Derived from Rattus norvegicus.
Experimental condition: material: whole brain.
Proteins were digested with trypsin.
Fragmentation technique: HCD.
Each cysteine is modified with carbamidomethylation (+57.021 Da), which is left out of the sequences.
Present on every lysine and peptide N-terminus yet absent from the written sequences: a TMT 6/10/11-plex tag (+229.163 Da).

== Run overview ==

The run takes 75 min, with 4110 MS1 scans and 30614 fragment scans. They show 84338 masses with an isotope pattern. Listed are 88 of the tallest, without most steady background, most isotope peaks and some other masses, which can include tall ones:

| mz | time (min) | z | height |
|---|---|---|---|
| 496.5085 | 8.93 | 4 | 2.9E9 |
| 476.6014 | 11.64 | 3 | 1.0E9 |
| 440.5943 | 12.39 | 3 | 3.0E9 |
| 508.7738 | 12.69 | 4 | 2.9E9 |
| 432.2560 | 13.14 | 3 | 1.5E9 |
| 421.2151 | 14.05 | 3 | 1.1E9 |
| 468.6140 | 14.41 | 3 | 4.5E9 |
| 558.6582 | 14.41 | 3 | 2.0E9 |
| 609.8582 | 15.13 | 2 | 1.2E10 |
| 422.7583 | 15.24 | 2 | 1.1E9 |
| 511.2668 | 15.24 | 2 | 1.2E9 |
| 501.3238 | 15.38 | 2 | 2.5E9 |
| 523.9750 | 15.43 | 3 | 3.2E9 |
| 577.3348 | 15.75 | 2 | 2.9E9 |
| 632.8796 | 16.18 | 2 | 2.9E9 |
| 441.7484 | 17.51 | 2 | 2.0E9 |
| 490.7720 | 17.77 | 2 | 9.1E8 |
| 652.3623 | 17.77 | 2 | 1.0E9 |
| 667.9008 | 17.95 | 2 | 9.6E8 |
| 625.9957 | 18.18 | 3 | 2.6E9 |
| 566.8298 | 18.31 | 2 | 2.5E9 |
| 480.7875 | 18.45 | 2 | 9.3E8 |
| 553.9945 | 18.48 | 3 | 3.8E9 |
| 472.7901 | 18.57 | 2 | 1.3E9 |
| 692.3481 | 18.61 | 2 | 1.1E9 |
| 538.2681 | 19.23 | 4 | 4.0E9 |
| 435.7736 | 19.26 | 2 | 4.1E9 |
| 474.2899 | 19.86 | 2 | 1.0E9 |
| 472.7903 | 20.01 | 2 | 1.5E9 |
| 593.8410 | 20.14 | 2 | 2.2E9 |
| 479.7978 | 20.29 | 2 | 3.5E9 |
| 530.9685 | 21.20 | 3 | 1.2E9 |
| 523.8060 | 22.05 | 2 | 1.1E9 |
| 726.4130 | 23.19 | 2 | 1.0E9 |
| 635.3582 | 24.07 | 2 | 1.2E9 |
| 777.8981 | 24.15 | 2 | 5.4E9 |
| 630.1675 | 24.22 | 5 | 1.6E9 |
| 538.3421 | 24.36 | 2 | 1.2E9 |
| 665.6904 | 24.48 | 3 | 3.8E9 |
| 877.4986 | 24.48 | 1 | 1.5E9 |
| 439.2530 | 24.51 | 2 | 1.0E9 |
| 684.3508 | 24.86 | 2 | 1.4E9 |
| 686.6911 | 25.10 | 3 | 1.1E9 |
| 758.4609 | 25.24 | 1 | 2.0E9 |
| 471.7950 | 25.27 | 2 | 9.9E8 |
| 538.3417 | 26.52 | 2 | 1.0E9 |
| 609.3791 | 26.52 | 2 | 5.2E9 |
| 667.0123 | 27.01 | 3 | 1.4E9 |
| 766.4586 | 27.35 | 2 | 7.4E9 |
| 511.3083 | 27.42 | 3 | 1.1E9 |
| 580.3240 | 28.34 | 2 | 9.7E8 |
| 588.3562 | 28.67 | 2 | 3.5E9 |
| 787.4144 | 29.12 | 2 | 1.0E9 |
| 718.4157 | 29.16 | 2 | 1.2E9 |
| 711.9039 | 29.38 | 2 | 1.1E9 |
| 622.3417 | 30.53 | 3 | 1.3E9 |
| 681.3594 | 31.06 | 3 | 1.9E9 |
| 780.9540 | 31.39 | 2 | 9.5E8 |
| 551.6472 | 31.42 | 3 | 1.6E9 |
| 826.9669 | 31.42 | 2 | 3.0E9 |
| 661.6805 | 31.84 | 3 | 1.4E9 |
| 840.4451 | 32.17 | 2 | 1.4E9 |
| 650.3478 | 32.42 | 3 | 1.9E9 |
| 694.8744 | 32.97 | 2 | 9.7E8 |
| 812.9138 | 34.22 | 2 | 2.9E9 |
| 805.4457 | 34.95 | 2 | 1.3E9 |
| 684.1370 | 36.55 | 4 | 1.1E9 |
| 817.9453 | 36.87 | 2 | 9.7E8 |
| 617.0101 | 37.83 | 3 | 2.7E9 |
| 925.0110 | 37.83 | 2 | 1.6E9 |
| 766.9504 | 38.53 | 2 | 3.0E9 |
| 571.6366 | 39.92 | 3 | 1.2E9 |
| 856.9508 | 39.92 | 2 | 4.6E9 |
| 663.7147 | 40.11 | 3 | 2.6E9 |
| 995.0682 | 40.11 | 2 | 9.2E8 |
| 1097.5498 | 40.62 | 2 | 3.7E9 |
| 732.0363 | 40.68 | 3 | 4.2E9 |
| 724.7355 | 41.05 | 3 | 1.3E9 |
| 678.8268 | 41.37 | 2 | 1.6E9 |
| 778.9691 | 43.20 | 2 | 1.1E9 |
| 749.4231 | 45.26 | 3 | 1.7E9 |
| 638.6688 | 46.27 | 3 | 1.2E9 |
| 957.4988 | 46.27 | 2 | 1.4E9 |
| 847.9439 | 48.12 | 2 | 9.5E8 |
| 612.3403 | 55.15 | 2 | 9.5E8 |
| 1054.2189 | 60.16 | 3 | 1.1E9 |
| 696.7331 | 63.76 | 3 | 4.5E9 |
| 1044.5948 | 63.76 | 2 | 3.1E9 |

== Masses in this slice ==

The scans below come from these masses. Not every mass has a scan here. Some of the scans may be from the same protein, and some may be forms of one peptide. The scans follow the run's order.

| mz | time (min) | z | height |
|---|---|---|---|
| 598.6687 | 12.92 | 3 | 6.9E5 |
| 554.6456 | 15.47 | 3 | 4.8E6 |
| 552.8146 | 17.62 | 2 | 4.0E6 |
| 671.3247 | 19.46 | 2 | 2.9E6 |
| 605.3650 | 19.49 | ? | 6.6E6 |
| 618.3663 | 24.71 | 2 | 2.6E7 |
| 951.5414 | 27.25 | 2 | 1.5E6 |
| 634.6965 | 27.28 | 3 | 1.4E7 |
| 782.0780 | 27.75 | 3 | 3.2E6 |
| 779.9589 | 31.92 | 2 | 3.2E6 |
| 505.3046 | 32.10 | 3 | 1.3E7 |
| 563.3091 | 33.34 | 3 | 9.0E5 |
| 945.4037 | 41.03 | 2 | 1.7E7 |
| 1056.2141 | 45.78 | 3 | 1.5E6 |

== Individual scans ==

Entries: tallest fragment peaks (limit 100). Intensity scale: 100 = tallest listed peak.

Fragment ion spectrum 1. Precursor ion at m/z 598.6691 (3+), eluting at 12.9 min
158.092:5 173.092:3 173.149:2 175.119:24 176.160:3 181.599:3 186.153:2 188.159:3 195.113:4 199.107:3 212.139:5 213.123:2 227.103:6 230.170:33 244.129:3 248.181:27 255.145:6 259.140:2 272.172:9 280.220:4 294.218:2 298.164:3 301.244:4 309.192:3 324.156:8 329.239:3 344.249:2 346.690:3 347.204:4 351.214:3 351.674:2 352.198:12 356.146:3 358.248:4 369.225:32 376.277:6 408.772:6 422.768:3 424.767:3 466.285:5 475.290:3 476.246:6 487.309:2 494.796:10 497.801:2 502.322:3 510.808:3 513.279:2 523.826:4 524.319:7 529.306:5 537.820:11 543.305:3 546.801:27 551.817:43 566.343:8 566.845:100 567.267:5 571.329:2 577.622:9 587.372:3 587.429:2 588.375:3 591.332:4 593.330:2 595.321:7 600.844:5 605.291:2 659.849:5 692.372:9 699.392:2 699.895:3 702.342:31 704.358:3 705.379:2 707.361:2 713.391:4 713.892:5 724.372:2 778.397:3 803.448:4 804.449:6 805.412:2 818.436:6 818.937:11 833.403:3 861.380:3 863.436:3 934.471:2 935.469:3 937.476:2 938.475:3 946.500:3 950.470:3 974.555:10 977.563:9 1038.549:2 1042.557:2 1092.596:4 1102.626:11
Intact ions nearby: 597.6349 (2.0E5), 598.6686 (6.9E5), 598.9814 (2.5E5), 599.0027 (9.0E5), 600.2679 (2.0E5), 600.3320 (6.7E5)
Sequence: KQESGNPPEPPR, probability 0.99
Ion assignments:
- y1-17, 158.09
- y1, 175.12
- whole tag, 230.17
- y2-17, 255.15
- y2, 272.17
- b1^2, 294.22
- y5^2, 298.16
- internal PPE, 324.16
- y6^2, 346.69
- y3-18, 351.21
- y3-17, 352.20
- b2^2, 358.25
- y3, 369.23
- b3^2, 422.77
- b4^2, 466.29
- b5^2, 494.80
- b6-17^2, 543.31
- b6^2, 551.82
- b1, 587.43
- y5, 595.32
- y6, 692.37
- b9^2, 713.39
- b9^2 isotope, 713.89
- y8, 863.44
- y9, 950.47
- b6, 1102.63

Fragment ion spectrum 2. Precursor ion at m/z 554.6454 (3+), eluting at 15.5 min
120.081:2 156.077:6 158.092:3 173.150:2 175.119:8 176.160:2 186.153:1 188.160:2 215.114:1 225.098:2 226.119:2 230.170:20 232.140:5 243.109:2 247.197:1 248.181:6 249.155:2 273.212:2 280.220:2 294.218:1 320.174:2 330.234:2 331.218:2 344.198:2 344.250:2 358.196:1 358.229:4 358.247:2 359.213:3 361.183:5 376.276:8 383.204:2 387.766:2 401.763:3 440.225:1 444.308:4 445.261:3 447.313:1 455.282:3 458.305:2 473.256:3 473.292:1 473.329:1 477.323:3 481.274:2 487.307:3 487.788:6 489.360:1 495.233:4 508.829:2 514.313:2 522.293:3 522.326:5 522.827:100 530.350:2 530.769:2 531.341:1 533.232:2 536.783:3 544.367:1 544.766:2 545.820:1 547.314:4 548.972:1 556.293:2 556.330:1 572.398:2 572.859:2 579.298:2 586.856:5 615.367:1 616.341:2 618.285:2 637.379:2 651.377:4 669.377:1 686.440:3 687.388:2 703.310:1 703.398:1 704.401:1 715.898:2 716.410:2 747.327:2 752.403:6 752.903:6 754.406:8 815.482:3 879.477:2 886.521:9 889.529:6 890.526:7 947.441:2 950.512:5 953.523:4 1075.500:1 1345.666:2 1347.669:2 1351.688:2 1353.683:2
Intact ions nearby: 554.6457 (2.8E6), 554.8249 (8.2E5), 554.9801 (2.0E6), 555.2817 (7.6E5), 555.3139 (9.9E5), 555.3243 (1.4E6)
Sequence: KQSLEQEEGR, probability 0.99
Ion assignments:
- y1-17, 158.09
- y1, 175.12
- y2-17, 215.11
- whole tag, 230.17
- y2, 232.14
- b1^2, 294.22
- b2^2, 358.25
- y3, 361.18
- b3^2, 401.76
- b4^2, 458.31
- b5-17^2, 514.31
- b5^2, 522.83
- parent-17^3, 548.97
- b6^2, 586.86
- y5, 618.29
- b7^2, 651.38
- b8^2, 715.90
- y6, 747.33
- y8, 947.44
- y9, 1075.50

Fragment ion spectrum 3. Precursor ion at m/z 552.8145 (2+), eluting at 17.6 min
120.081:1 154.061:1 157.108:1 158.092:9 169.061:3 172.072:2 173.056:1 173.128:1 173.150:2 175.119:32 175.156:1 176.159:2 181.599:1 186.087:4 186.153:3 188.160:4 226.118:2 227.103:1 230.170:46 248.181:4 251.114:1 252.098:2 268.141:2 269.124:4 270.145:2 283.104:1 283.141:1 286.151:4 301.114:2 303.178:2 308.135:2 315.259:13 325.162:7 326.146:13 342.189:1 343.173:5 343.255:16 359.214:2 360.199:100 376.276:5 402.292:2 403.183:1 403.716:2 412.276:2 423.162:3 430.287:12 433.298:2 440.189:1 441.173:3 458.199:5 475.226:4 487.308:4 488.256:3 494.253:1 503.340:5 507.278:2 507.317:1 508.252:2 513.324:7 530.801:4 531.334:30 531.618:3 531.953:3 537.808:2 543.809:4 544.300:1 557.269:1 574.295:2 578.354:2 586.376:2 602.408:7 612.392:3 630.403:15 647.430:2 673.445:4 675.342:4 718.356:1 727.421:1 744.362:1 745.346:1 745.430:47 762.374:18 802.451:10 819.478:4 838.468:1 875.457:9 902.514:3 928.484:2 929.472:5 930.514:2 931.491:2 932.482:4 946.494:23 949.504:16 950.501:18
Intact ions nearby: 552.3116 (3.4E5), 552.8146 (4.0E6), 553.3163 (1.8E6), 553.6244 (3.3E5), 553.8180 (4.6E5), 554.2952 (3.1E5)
Sequence: LSTVDGQR, probability 0.99
Ion assignments:
- y1-18, 157.11
- y1-17, 158.09
- internal DG, 173.06
- y1, 175.12
- internal GQ, 186.09
- whole tag, 230.17
- y2-17, 286.15
- internal DGQ, 301.11
- y2, 303.18
- a1, 315.26
- y3-18, 342.19
- y3-17, 343.17
- b1, 343.26
- y3, 360.20
- a2, 402.29
- internal STVD, 403.18
- b2-18, 412.28
- b2, 430.29
- y4-17, 458.20
- y4, 475.23
- a3, 503.34
- b3-18, 513.32
- b3, 531.33
- parent-18^2, 543.81
- parent-17^2, 544.30
- y5-17, 557.27
- y5, 574.30
- a4, 602.41
- b4-18, 612.39
- b4, 630.40
- y6, 675.34
- b5-18, 727.42
- y7-18, 744.36
- y7-17, 745.35
- b5, 745.43
- y7, 762.37
- b6, 802.45
- a7, 902.51
- b7, 930.51

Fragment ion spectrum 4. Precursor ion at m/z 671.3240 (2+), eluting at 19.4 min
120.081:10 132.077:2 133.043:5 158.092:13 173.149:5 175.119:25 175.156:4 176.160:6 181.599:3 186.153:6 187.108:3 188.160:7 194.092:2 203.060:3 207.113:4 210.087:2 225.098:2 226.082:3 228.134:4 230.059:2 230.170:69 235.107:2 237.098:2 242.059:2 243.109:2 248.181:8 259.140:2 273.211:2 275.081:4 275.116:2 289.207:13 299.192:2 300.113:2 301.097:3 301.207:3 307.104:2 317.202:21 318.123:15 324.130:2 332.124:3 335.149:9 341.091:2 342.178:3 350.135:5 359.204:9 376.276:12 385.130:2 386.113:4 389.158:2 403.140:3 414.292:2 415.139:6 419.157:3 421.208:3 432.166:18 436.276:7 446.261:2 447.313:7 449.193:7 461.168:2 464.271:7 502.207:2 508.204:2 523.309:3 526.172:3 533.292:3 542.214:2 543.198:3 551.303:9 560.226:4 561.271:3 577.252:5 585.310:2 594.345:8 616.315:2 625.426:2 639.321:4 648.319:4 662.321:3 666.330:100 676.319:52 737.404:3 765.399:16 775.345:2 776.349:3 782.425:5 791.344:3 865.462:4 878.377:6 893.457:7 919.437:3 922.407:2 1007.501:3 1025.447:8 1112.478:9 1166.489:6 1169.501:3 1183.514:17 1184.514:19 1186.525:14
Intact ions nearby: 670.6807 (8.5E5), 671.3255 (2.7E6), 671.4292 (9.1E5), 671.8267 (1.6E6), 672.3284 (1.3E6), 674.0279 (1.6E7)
Sequence: SFSDVQNCR, probability 0.99
Ion assignments:
- imm. F, 120.08
- imm. C(cam), 133.04
- y1-17, 158.09
- y1, 175.12
- internal FS-28, 207.11
- internal VQ, 228.13
- whole tag, 230.17
- internal FS, 235.11
- internal QN, 243.11
- internal NC, 275.08
- a1, 289.21
- b1, 317.20
- y2-17, 318.12
- internal FSD-18, 332.12
- y2, 335.15
- internal VQN, 342.18
- internal FSD, 350.14
- internal QNC, 403.14
- y3-17, 432.17
- a2, 436.28
- b2-18, 446.26
- y3, 449.19
- b2, 464.27
- internal VQNC, 502.21
- a3, 523.31
- b3-18, 533.29
- b3, 551.30
- y4-17, 560.23
- y4, 577.25
- b4-18, 648.32
- parent-18^2, 662.32
- b4, 666.33
- y5, 676.32
- a5, 737.40
- b5, 765.40
- y6, 791.34
- a6, 865.46
- y7, 878.38
- b6, 893.46
- b7, 1007.50
- y8, 1025.45

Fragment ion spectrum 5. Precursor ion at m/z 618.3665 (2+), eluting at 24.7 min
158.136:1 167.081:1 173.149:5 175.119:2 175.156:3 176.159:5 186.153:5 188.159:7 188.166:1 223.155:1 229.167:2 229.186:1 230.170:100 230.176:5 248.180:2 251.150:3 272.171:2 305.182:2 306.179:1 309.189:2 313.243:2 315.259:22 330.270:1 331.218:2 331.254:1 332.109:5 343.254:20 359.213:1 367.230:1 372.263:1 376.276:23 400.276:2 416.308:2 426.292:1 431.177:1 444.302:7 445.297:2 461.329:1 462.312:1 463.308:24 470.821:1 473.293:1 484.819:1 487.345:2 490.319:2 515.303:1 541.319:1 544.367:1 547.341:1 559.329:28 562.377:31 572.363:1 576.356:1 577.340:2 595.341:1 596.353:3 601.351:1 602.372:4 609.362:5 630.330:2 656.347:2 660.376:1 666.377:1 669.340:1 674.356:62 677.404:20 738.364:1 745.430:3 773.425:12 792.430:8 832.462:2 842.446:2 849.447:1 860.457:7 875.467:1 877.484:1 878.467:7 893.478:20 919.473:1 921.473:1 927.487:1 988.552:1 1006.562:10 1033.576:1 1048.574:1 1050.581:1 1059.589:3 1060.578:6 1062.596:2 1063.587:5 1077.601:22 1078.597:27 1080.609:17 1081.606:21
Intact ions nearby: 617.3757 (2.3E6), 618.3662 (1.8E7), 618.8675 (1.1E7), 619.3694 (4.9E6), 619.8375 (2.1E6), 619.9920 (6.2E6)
Sequence: LTDDVSK, probability 0.99
Ion assignments:
- whole tag, 230.17
- a1, 315.26
- internal TDD, 332.11
- b1, 343.25
- y1, 376.28
- a2, 416.31
- b2-18, 426.29
- internal TDDV, 431.18
- b2, 444.30
- y2-18, 445.30
- y2, 463.31
- b3-18, 541.32
- y3-18, 544.37
- b3, 559.33
- y3, 562.38
- parent-18^2, 609.36
- b4-18, 656.35
- y4-17, 660.38
- b4, 674.36
- y4, 677.40
- a5, 745.43
- b5, 773.43
- y5, 792.43
- a6, 832.46
- b6-18, 842.45
- b6, 860.46
- y6-18, 875.47
- y6, 893.48

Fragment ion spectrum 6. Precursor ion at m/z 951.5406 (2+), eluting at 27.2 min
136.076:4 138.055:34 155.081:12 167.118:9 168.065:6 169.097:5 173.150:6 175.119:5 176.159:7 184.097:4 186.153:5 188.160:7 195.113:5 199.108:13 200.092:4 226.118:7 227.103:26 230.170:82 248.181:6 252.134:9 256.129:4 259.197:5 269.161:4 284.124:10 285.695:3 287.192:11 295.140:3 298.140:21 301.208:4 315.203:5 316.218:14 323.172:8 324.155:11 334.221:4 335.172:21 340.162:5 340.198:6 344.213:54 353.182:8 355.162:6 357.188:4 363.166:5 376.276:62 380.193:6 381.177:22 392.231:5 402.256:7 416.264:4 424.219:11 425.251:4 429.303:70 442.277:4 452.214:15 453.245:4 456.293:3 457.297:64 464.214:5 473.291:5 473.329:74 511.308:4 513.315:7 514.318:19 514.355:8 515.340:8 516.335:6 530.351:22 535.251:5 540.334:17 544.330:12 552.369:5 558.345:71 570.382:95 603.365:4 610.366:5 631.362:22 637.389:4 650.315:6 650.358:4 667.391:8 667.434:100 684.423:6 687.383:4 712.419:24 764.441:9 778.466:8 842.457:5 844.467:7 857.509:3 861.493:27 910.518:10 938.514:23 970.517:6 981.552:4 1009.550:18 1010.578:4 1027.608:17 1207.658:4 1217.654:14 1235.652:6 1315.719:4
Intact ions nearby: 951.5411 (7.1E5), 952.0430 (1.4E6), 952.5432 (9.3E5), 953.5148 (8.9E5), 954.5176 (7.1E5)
Sequence: GGITPGPEAPEPPPK, probability 0.99
Ion assignments:
- internal PG, 155.08
- internal PP-28, 167.12
- internal AP, 169.10
- internal PP, 195.11
- internal TP, 199.11
- internal PE, 227.10
- whole tag, 230.17
- internal PGP, 252.13
- internal TPG, 256.13
- a1, 259.20
- internal GPE, 284.12
- b1, 287.19
- internal PEA, 298.14
- a2, 316.22
- internal PEP, 324.16
- b2, 344.21
- internal TPGP, 353.18
- internal GPEA, 355.16
- y1, 376.28
- internal PGPE, 381.18
- a3, 429.30
- internal PGPEA, 452.21
- b3, 457.30
- y2, 473.33
- a4, 530.35
- b4-18, 540.33
- y3-18, 552.37
- b4, 558.35
- y3, 570.38
- b5-18, 637.39
- y4, 667.43
- a6, 684.42
- b6, 712.42
- y5-18, 778.47
- a8, 910.52
- b8, 938.51
- a9, 981.55
- b9, 1009.55
- a11, 1207.66
- b11, 1235.65

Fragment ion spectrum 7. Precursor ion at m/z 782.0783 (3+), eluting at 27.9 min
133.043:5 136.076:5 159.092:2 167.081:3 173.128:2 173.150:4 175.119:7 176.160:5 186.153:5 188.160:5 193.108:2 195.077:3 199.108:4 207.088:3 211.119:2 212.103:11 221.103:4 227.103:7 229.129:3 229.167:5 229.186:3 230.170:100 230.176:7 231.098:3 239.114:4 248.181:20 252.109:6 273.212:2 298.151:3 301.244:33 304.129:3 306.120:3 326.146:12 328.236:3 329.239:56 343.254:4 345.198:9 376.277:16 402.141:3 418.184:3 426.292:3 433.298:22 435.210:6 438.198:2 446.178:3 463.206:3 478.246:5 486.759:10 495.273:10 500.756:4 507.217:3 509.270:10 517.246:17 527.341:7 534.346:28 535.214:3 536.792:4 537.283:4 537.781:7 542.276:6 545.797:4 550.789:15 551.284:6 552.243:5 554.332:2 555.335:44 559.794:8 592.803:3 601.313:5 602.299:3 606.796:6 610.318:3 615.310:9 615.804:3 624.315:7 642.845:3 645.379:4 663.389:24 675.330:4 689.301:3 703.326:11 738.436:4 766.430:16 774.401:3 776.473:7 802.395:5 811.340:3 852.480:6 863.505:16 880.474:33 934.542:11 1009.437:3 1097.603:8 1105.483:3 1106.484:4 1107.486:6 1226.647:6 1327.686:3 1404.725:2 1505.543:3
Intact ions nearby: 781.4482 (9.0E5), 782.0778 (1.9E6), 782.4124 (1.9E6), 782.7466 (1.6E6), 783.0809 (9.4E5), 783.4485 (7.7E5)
Sequence: VPEPNNHTEYASIETGK, probability 0.99
Ion assignments:
- imm. Y, 136.08
- internal PE-28, 199.11
- internal HT-28, 211.12
- internal PN, 212.10
- internal HT-18, 221.10
- internal PE, 227.10
- whole tag, 230.17
- internal TE, 231.10
- internal HT, 239.11
- internal NH, 252.11
- a1, 301.24
- internal PNN, 326.15
- b1, 329.24
- y1, 376.28
- b2, 426.29
- y2, 433.30
- internal PEPN, 438.20
- internal PNNH, 463.21
- b7-17^2, 500.76
- b7^2, 509.27
- a3, 527.34
- y3, 534.35
- b8-18^2, 550.79
- b8-17^2, 551.28
- internal PEPNN, 552.24
- b3, 555.34
- b8^2, 559.79
- b9-18^2, 615.31
- b9-17^2, 615.80
- b9^2, 624.32
- y4-18, 645.38
- y4, 663.39
- internal PEPNNH, 689.30
- a5, 738.44
- b5, 766.43
- y5, 776.47
- a6, 852.48
- y6, 863.51
- b6, 880.47
- y7, 934.54
- y8, 1097.60
- y9, 1226.65
- y10, 1327.69

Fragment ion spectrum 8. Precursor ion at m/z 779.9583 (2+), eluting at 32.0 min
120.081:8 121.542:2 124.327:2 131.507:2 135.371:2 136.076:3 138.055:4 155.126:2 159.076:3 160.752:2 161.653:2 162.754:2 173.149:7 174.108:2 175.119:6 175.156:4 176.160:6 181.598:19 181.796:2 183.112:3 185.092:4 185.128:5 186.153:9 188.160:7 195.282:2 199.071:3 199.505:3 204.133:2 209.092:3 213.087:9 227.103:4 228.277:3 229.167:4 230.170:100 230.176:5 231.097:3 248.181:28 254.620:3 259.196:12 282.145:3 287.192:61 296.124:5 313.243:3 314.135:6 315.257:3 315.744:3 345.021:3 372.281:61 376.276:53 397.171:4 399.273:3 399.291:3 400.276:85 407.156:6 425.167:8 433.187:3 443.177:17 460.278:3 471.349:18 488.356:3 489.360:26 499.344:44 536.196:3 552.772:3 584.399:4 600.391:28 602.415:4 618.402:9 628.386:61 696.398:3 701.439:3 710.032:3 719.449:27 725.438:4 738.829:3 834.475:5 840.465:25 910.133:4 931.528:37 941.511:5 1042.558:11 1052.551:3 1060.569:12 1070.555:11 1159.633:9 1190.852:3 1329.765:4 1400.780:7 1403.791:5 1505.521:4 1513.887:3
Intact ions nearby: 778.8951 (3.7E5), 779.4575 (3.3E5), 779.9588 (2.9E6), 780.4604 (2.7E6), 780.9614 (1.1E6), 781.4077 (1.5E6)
Sequence: GIVEPDTEIK, probability 0.99
Ion assignments:
- internal PD-28, 185.09
- internal EP-18, 209.09
- internal PD, 213.09
- internal EP, 227.10
- whole tag, 230.17
- internal TE, 231.10
- a1, 259.20
- b1, 287.19
- internal PDT-18, 296.12
- internal PDT, 314.14
- a2, 372.28
- y1, 376.28
- b2, 400.28
- internal EPDT, 443.18
- a3, 471.35
- y2, 489.36
- b3, 499.34
- y3-18, 600.39
- y3, 618.40
- b4, 628.39
- y4-18, 701.44
- y4, 719.45
- b5, 725.44
- y5, 834.48
- b6, 840.47
- y6, 931.53
- b7, 941.51
- y7-18, 1042.56
- b8-18, 1052.55
- y7, 1060.57
- b8, 1070.56
- y8, 1159.63

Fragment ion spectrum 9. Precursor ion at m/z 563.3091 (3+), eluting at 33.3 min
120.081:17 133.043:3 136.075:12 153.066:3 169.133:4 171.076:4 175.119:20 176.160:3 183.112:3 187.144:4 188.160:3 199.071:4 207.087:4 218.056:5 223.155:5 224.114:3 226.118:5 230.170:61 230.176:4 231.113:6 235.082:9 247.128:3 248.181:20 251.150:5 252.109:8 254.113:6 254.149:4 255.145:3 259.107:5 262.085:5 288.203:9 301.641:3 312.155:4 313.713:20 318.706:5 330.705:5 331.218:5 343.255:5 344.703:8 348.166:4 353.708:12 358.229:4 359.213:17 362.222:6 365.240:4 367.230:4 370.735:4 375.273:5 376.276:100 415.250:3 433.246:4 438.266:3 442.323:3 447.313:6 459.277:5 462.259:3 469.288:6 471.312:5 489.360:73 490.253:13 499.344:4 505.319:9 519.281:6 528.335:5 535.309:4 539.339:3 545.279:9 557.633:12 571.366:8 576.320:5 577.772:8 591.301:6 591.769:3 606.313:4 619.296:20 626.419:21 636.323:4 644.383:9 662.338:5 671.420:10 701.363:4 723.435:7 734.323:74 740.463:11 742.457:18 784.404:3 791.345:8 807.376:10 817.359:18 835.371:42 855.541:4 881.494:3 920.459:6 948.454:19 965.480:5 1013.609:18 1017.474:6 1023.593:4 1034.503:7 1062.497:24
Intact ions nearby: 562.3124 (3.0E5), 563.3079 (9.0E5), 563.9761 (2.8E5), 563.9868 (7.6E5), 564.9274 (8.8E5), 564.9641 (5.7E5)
Sequence: EMEDTLNHLK, probability 0.99
Ion assignments:
- internal HL-28, 223.16
- internal NH-28, 224.11
- whole tag, 230.17
- internal HL, 251.15
- internal NH, 252.11
- y3^2, 313.71
- a1, 331.22
- b1, 359.21
- y4-17^2, 362.22
- y4^2, 370.74
- y1, 376.28
- a2, 462.26
- y6-17^2, 469.29
- y2, 489.36
- b2, 490.25
- y7^2, 535.31
- parent-17^3, 557.63
- a3, 591.30
- b8-17^2, 591.77
- b3, 619.30
- y3, 626.42
- y4-17, 723.44
- b4, 734.32
- y4, 740.46
- a5, 807.38
- b5-18, 817.36
- b5, 835.37
- a6, 920.46
- b6, 948.45
- a7, 1034.50
- b7, 1062.50

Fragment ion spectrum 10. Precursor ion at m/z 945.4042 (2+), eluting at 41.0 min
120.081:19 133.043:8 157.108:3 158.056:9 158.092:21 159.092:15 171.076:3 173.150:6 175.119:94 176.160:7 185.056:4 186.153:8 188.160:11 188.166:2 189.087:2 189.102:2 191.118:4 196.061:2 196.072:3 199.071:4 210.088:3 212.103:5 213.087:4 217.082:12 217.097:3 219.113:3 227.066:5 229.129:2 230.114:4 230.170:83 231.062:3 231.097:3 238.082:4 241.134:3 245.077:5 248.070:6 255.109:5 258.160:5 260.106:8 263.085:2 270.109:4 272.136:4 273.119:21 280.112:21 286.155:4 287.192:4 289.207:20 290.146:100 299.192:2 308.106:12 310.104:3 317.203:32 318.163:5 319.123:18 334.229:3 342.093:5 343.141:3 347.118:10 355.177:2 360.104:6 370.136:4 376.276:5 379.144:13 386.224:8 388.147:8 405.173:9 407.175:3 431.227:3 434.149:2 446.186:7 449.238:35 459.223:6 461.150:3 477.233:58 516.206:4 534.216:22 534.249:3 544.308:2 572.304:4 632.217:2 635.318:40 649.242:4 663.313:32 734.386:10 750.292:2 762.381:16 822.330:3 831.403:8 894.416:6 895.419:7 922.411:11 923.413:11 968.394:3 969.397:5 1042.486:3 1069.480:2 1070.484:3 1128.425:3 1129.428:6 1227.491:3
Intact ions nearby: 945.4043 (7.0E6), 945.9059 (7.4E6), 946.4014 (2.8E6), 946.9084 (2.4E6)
Sequence: SCWVCFATDEDDR, probability 0.99
Ion assignments:
- imm. F, 120.08
- imm. C(cam), 133.04
- y1-18, 157.11
- y1-17, 158.09
- imm. W, 159.09
- y1, 175.12
- internal TD-28, 189.09
- internal FA-28, 191.12
- internal TD-18, 199.07
- internal TD, 217.08
- internal FA, 219.11
- internal DE-18, 227.07
- whole tag, 230.17
- internal DD, 231.06
- internal DE, 245.08
- internal WV-28, 258.16
- internal VC, 260.11
- y2-18, 272.14
- y2-17, 273.12
- internal CF-28, 280.11
- internal WV, 286.16
- a1, 289.21
- y2, 290.15
- internal CF, 308.11
- b1, 317.20
- internal CW-28, 319.12
- internal DED-18, 342.09
- internal CW, 347.12
- internal DED, 360.10
- internal CFA, 379.14
- y3-17, 388.15
- y3, 405.17
- internal VCF, 407.18
- internal CWV, 446.19
- a2, 449.24
- b2-18, 459.22
- internal TDED, 461.15
- b2, 477.23
- y4-18, 516.21
- y4, 534.22
- y5-17, 632.22
- a3, 635.32
- y5, 649.24
- b3, 663.31
- a4, 734.39
- y6, 750.29
- b4, 762.38
- a5, 894.42
- b5, 922.41
- b5 isotope, 923.41
- y8, 968.39
- b6, 1069.48
- y9, 1128.43
- y10, 1227.49

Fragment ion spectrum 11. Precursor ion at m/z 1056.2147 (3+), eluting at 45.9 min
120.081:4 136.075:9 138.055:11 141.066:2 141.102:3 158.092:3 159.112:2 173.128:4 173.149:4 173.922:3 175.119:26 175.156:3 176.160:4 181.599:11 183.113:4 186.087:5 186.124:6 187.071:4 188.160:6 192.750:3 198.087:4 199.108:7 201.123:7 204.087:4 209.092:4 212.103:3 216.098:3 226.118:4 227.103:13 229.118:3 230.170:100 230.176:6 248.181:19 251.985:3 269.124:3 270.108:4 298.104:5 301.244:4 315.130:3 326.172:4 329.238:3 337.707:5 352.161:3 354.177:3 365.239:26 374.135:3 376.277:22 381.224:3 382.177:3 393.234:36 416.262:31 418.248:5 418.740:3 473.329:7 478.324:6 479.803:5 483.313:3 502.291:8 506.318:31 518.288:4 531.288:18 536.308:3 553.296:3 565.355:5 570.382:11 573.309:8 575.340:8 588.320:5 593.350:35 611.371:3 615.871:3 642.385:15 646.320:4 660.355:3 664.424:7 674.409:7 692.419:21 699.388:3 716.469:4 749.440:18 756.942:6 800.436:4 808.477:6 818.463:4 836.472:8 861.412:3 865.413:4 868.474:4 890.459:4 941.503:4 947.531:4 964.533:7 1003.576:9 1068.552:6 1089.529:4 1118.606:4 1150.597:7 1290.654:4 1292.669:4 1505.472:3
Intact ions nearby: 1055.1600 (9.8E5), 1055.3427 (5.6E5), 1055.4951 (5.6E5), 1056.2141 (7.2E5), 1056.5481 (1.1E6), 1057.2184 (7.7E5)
Sequence: YISVGSQADANVIDLTGDDKDDLQR, probability 0.99
Ion assignments:
- imm. Y, 136.08
- y1-17, 158.09
- internal IS-28, 173.13
- y1, 175.12
- internal IS-18, 183.11
- internal AN, 186.09
- internal AD, 187.07
- internal SQ-18, 198.09
- internal IS, 201.12
- internal SQ, 216.10
- internal ID, 229.12
- whole tag, 230.17
- internal QAD, 315.13
- a1, 365.24
- b1, 393.23
- y3, 416.26
- a2, 478.32
- y6^2, 502.29
- b2, 506.32
- y4, 531.29
- a3, 565.36
- b3-18, 575.34
- internal DDK, 588.32
- b3, 593.35
- y5, 646.32
- a4, 664.42
- b4-18, 674.41
- b4, 692.42
- b5, 749.44
- a6, 808.48
- b6-18, 818.46
- b6, 836.47
- b7, 964.53
- y6, 1003.58
- y7, 1118.61
- b9, 1150.60
- y9, 1290.65

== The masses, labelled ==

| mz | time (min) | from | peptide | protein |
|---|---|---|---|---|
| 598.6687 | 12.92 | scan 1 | KQESGNPPEPPR | Nek3 |
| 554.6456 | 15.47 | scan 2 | KQSLEQEEGR | Acin1 |
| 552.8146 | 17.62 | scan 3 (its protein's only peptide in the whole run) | LSTVDGQR | Msh2 (rests on one peptide) |
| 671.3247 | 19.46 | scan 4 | SFSDVQNCR | Nek3 |
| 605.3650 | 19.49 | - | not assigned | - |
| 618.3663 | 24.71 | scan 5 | LTDDVSK | Abcb1a |
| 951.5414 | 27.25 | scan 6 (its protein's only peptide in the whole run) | GGITPGPEAPEPPPK | Dlgap4 (rests on one peptide) |
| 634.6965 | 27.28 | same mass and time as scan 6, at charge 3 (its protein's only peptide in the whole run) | GGITPGPEAPEPPPK | Dlgap4 (rests on one peptide) |
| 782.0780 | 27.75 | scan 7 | VPEPNNHTEYASIETGK | Sirpa |
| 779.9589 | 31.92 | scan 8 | GIVEPDTEIK | Sirpa |
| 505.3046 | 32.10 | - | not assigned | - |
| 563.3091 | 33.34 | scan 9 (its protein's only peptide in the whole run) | EMEDTLNHLK | Igfbp3 (rests on one peptide) |
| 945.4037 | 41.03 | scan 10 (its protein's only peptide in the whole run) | SCWVCFATDEDDR | Marchf5 (rests on one peptide) |
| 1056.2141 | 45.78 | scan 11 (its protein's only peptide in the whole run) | YISVGSQADANVIDLTGDDKDDLQR | Usp25 (rests on one peptide) |

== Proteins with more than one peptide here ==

- Scans 1 and 4: 2 peptides of Serine/threonine-protein kinase Nek3 (Nek3, D3ZCU1). These scans cover residues 40-48 and 291-302 of its 471 residues.
- Scans 7 and 8: 2 peptides of Tyrosine-protein phosphatase non-receptor type substrate 1 (Sirpa, P97710). These scans cover residues 128-137 and 451-467 of its 509 residues.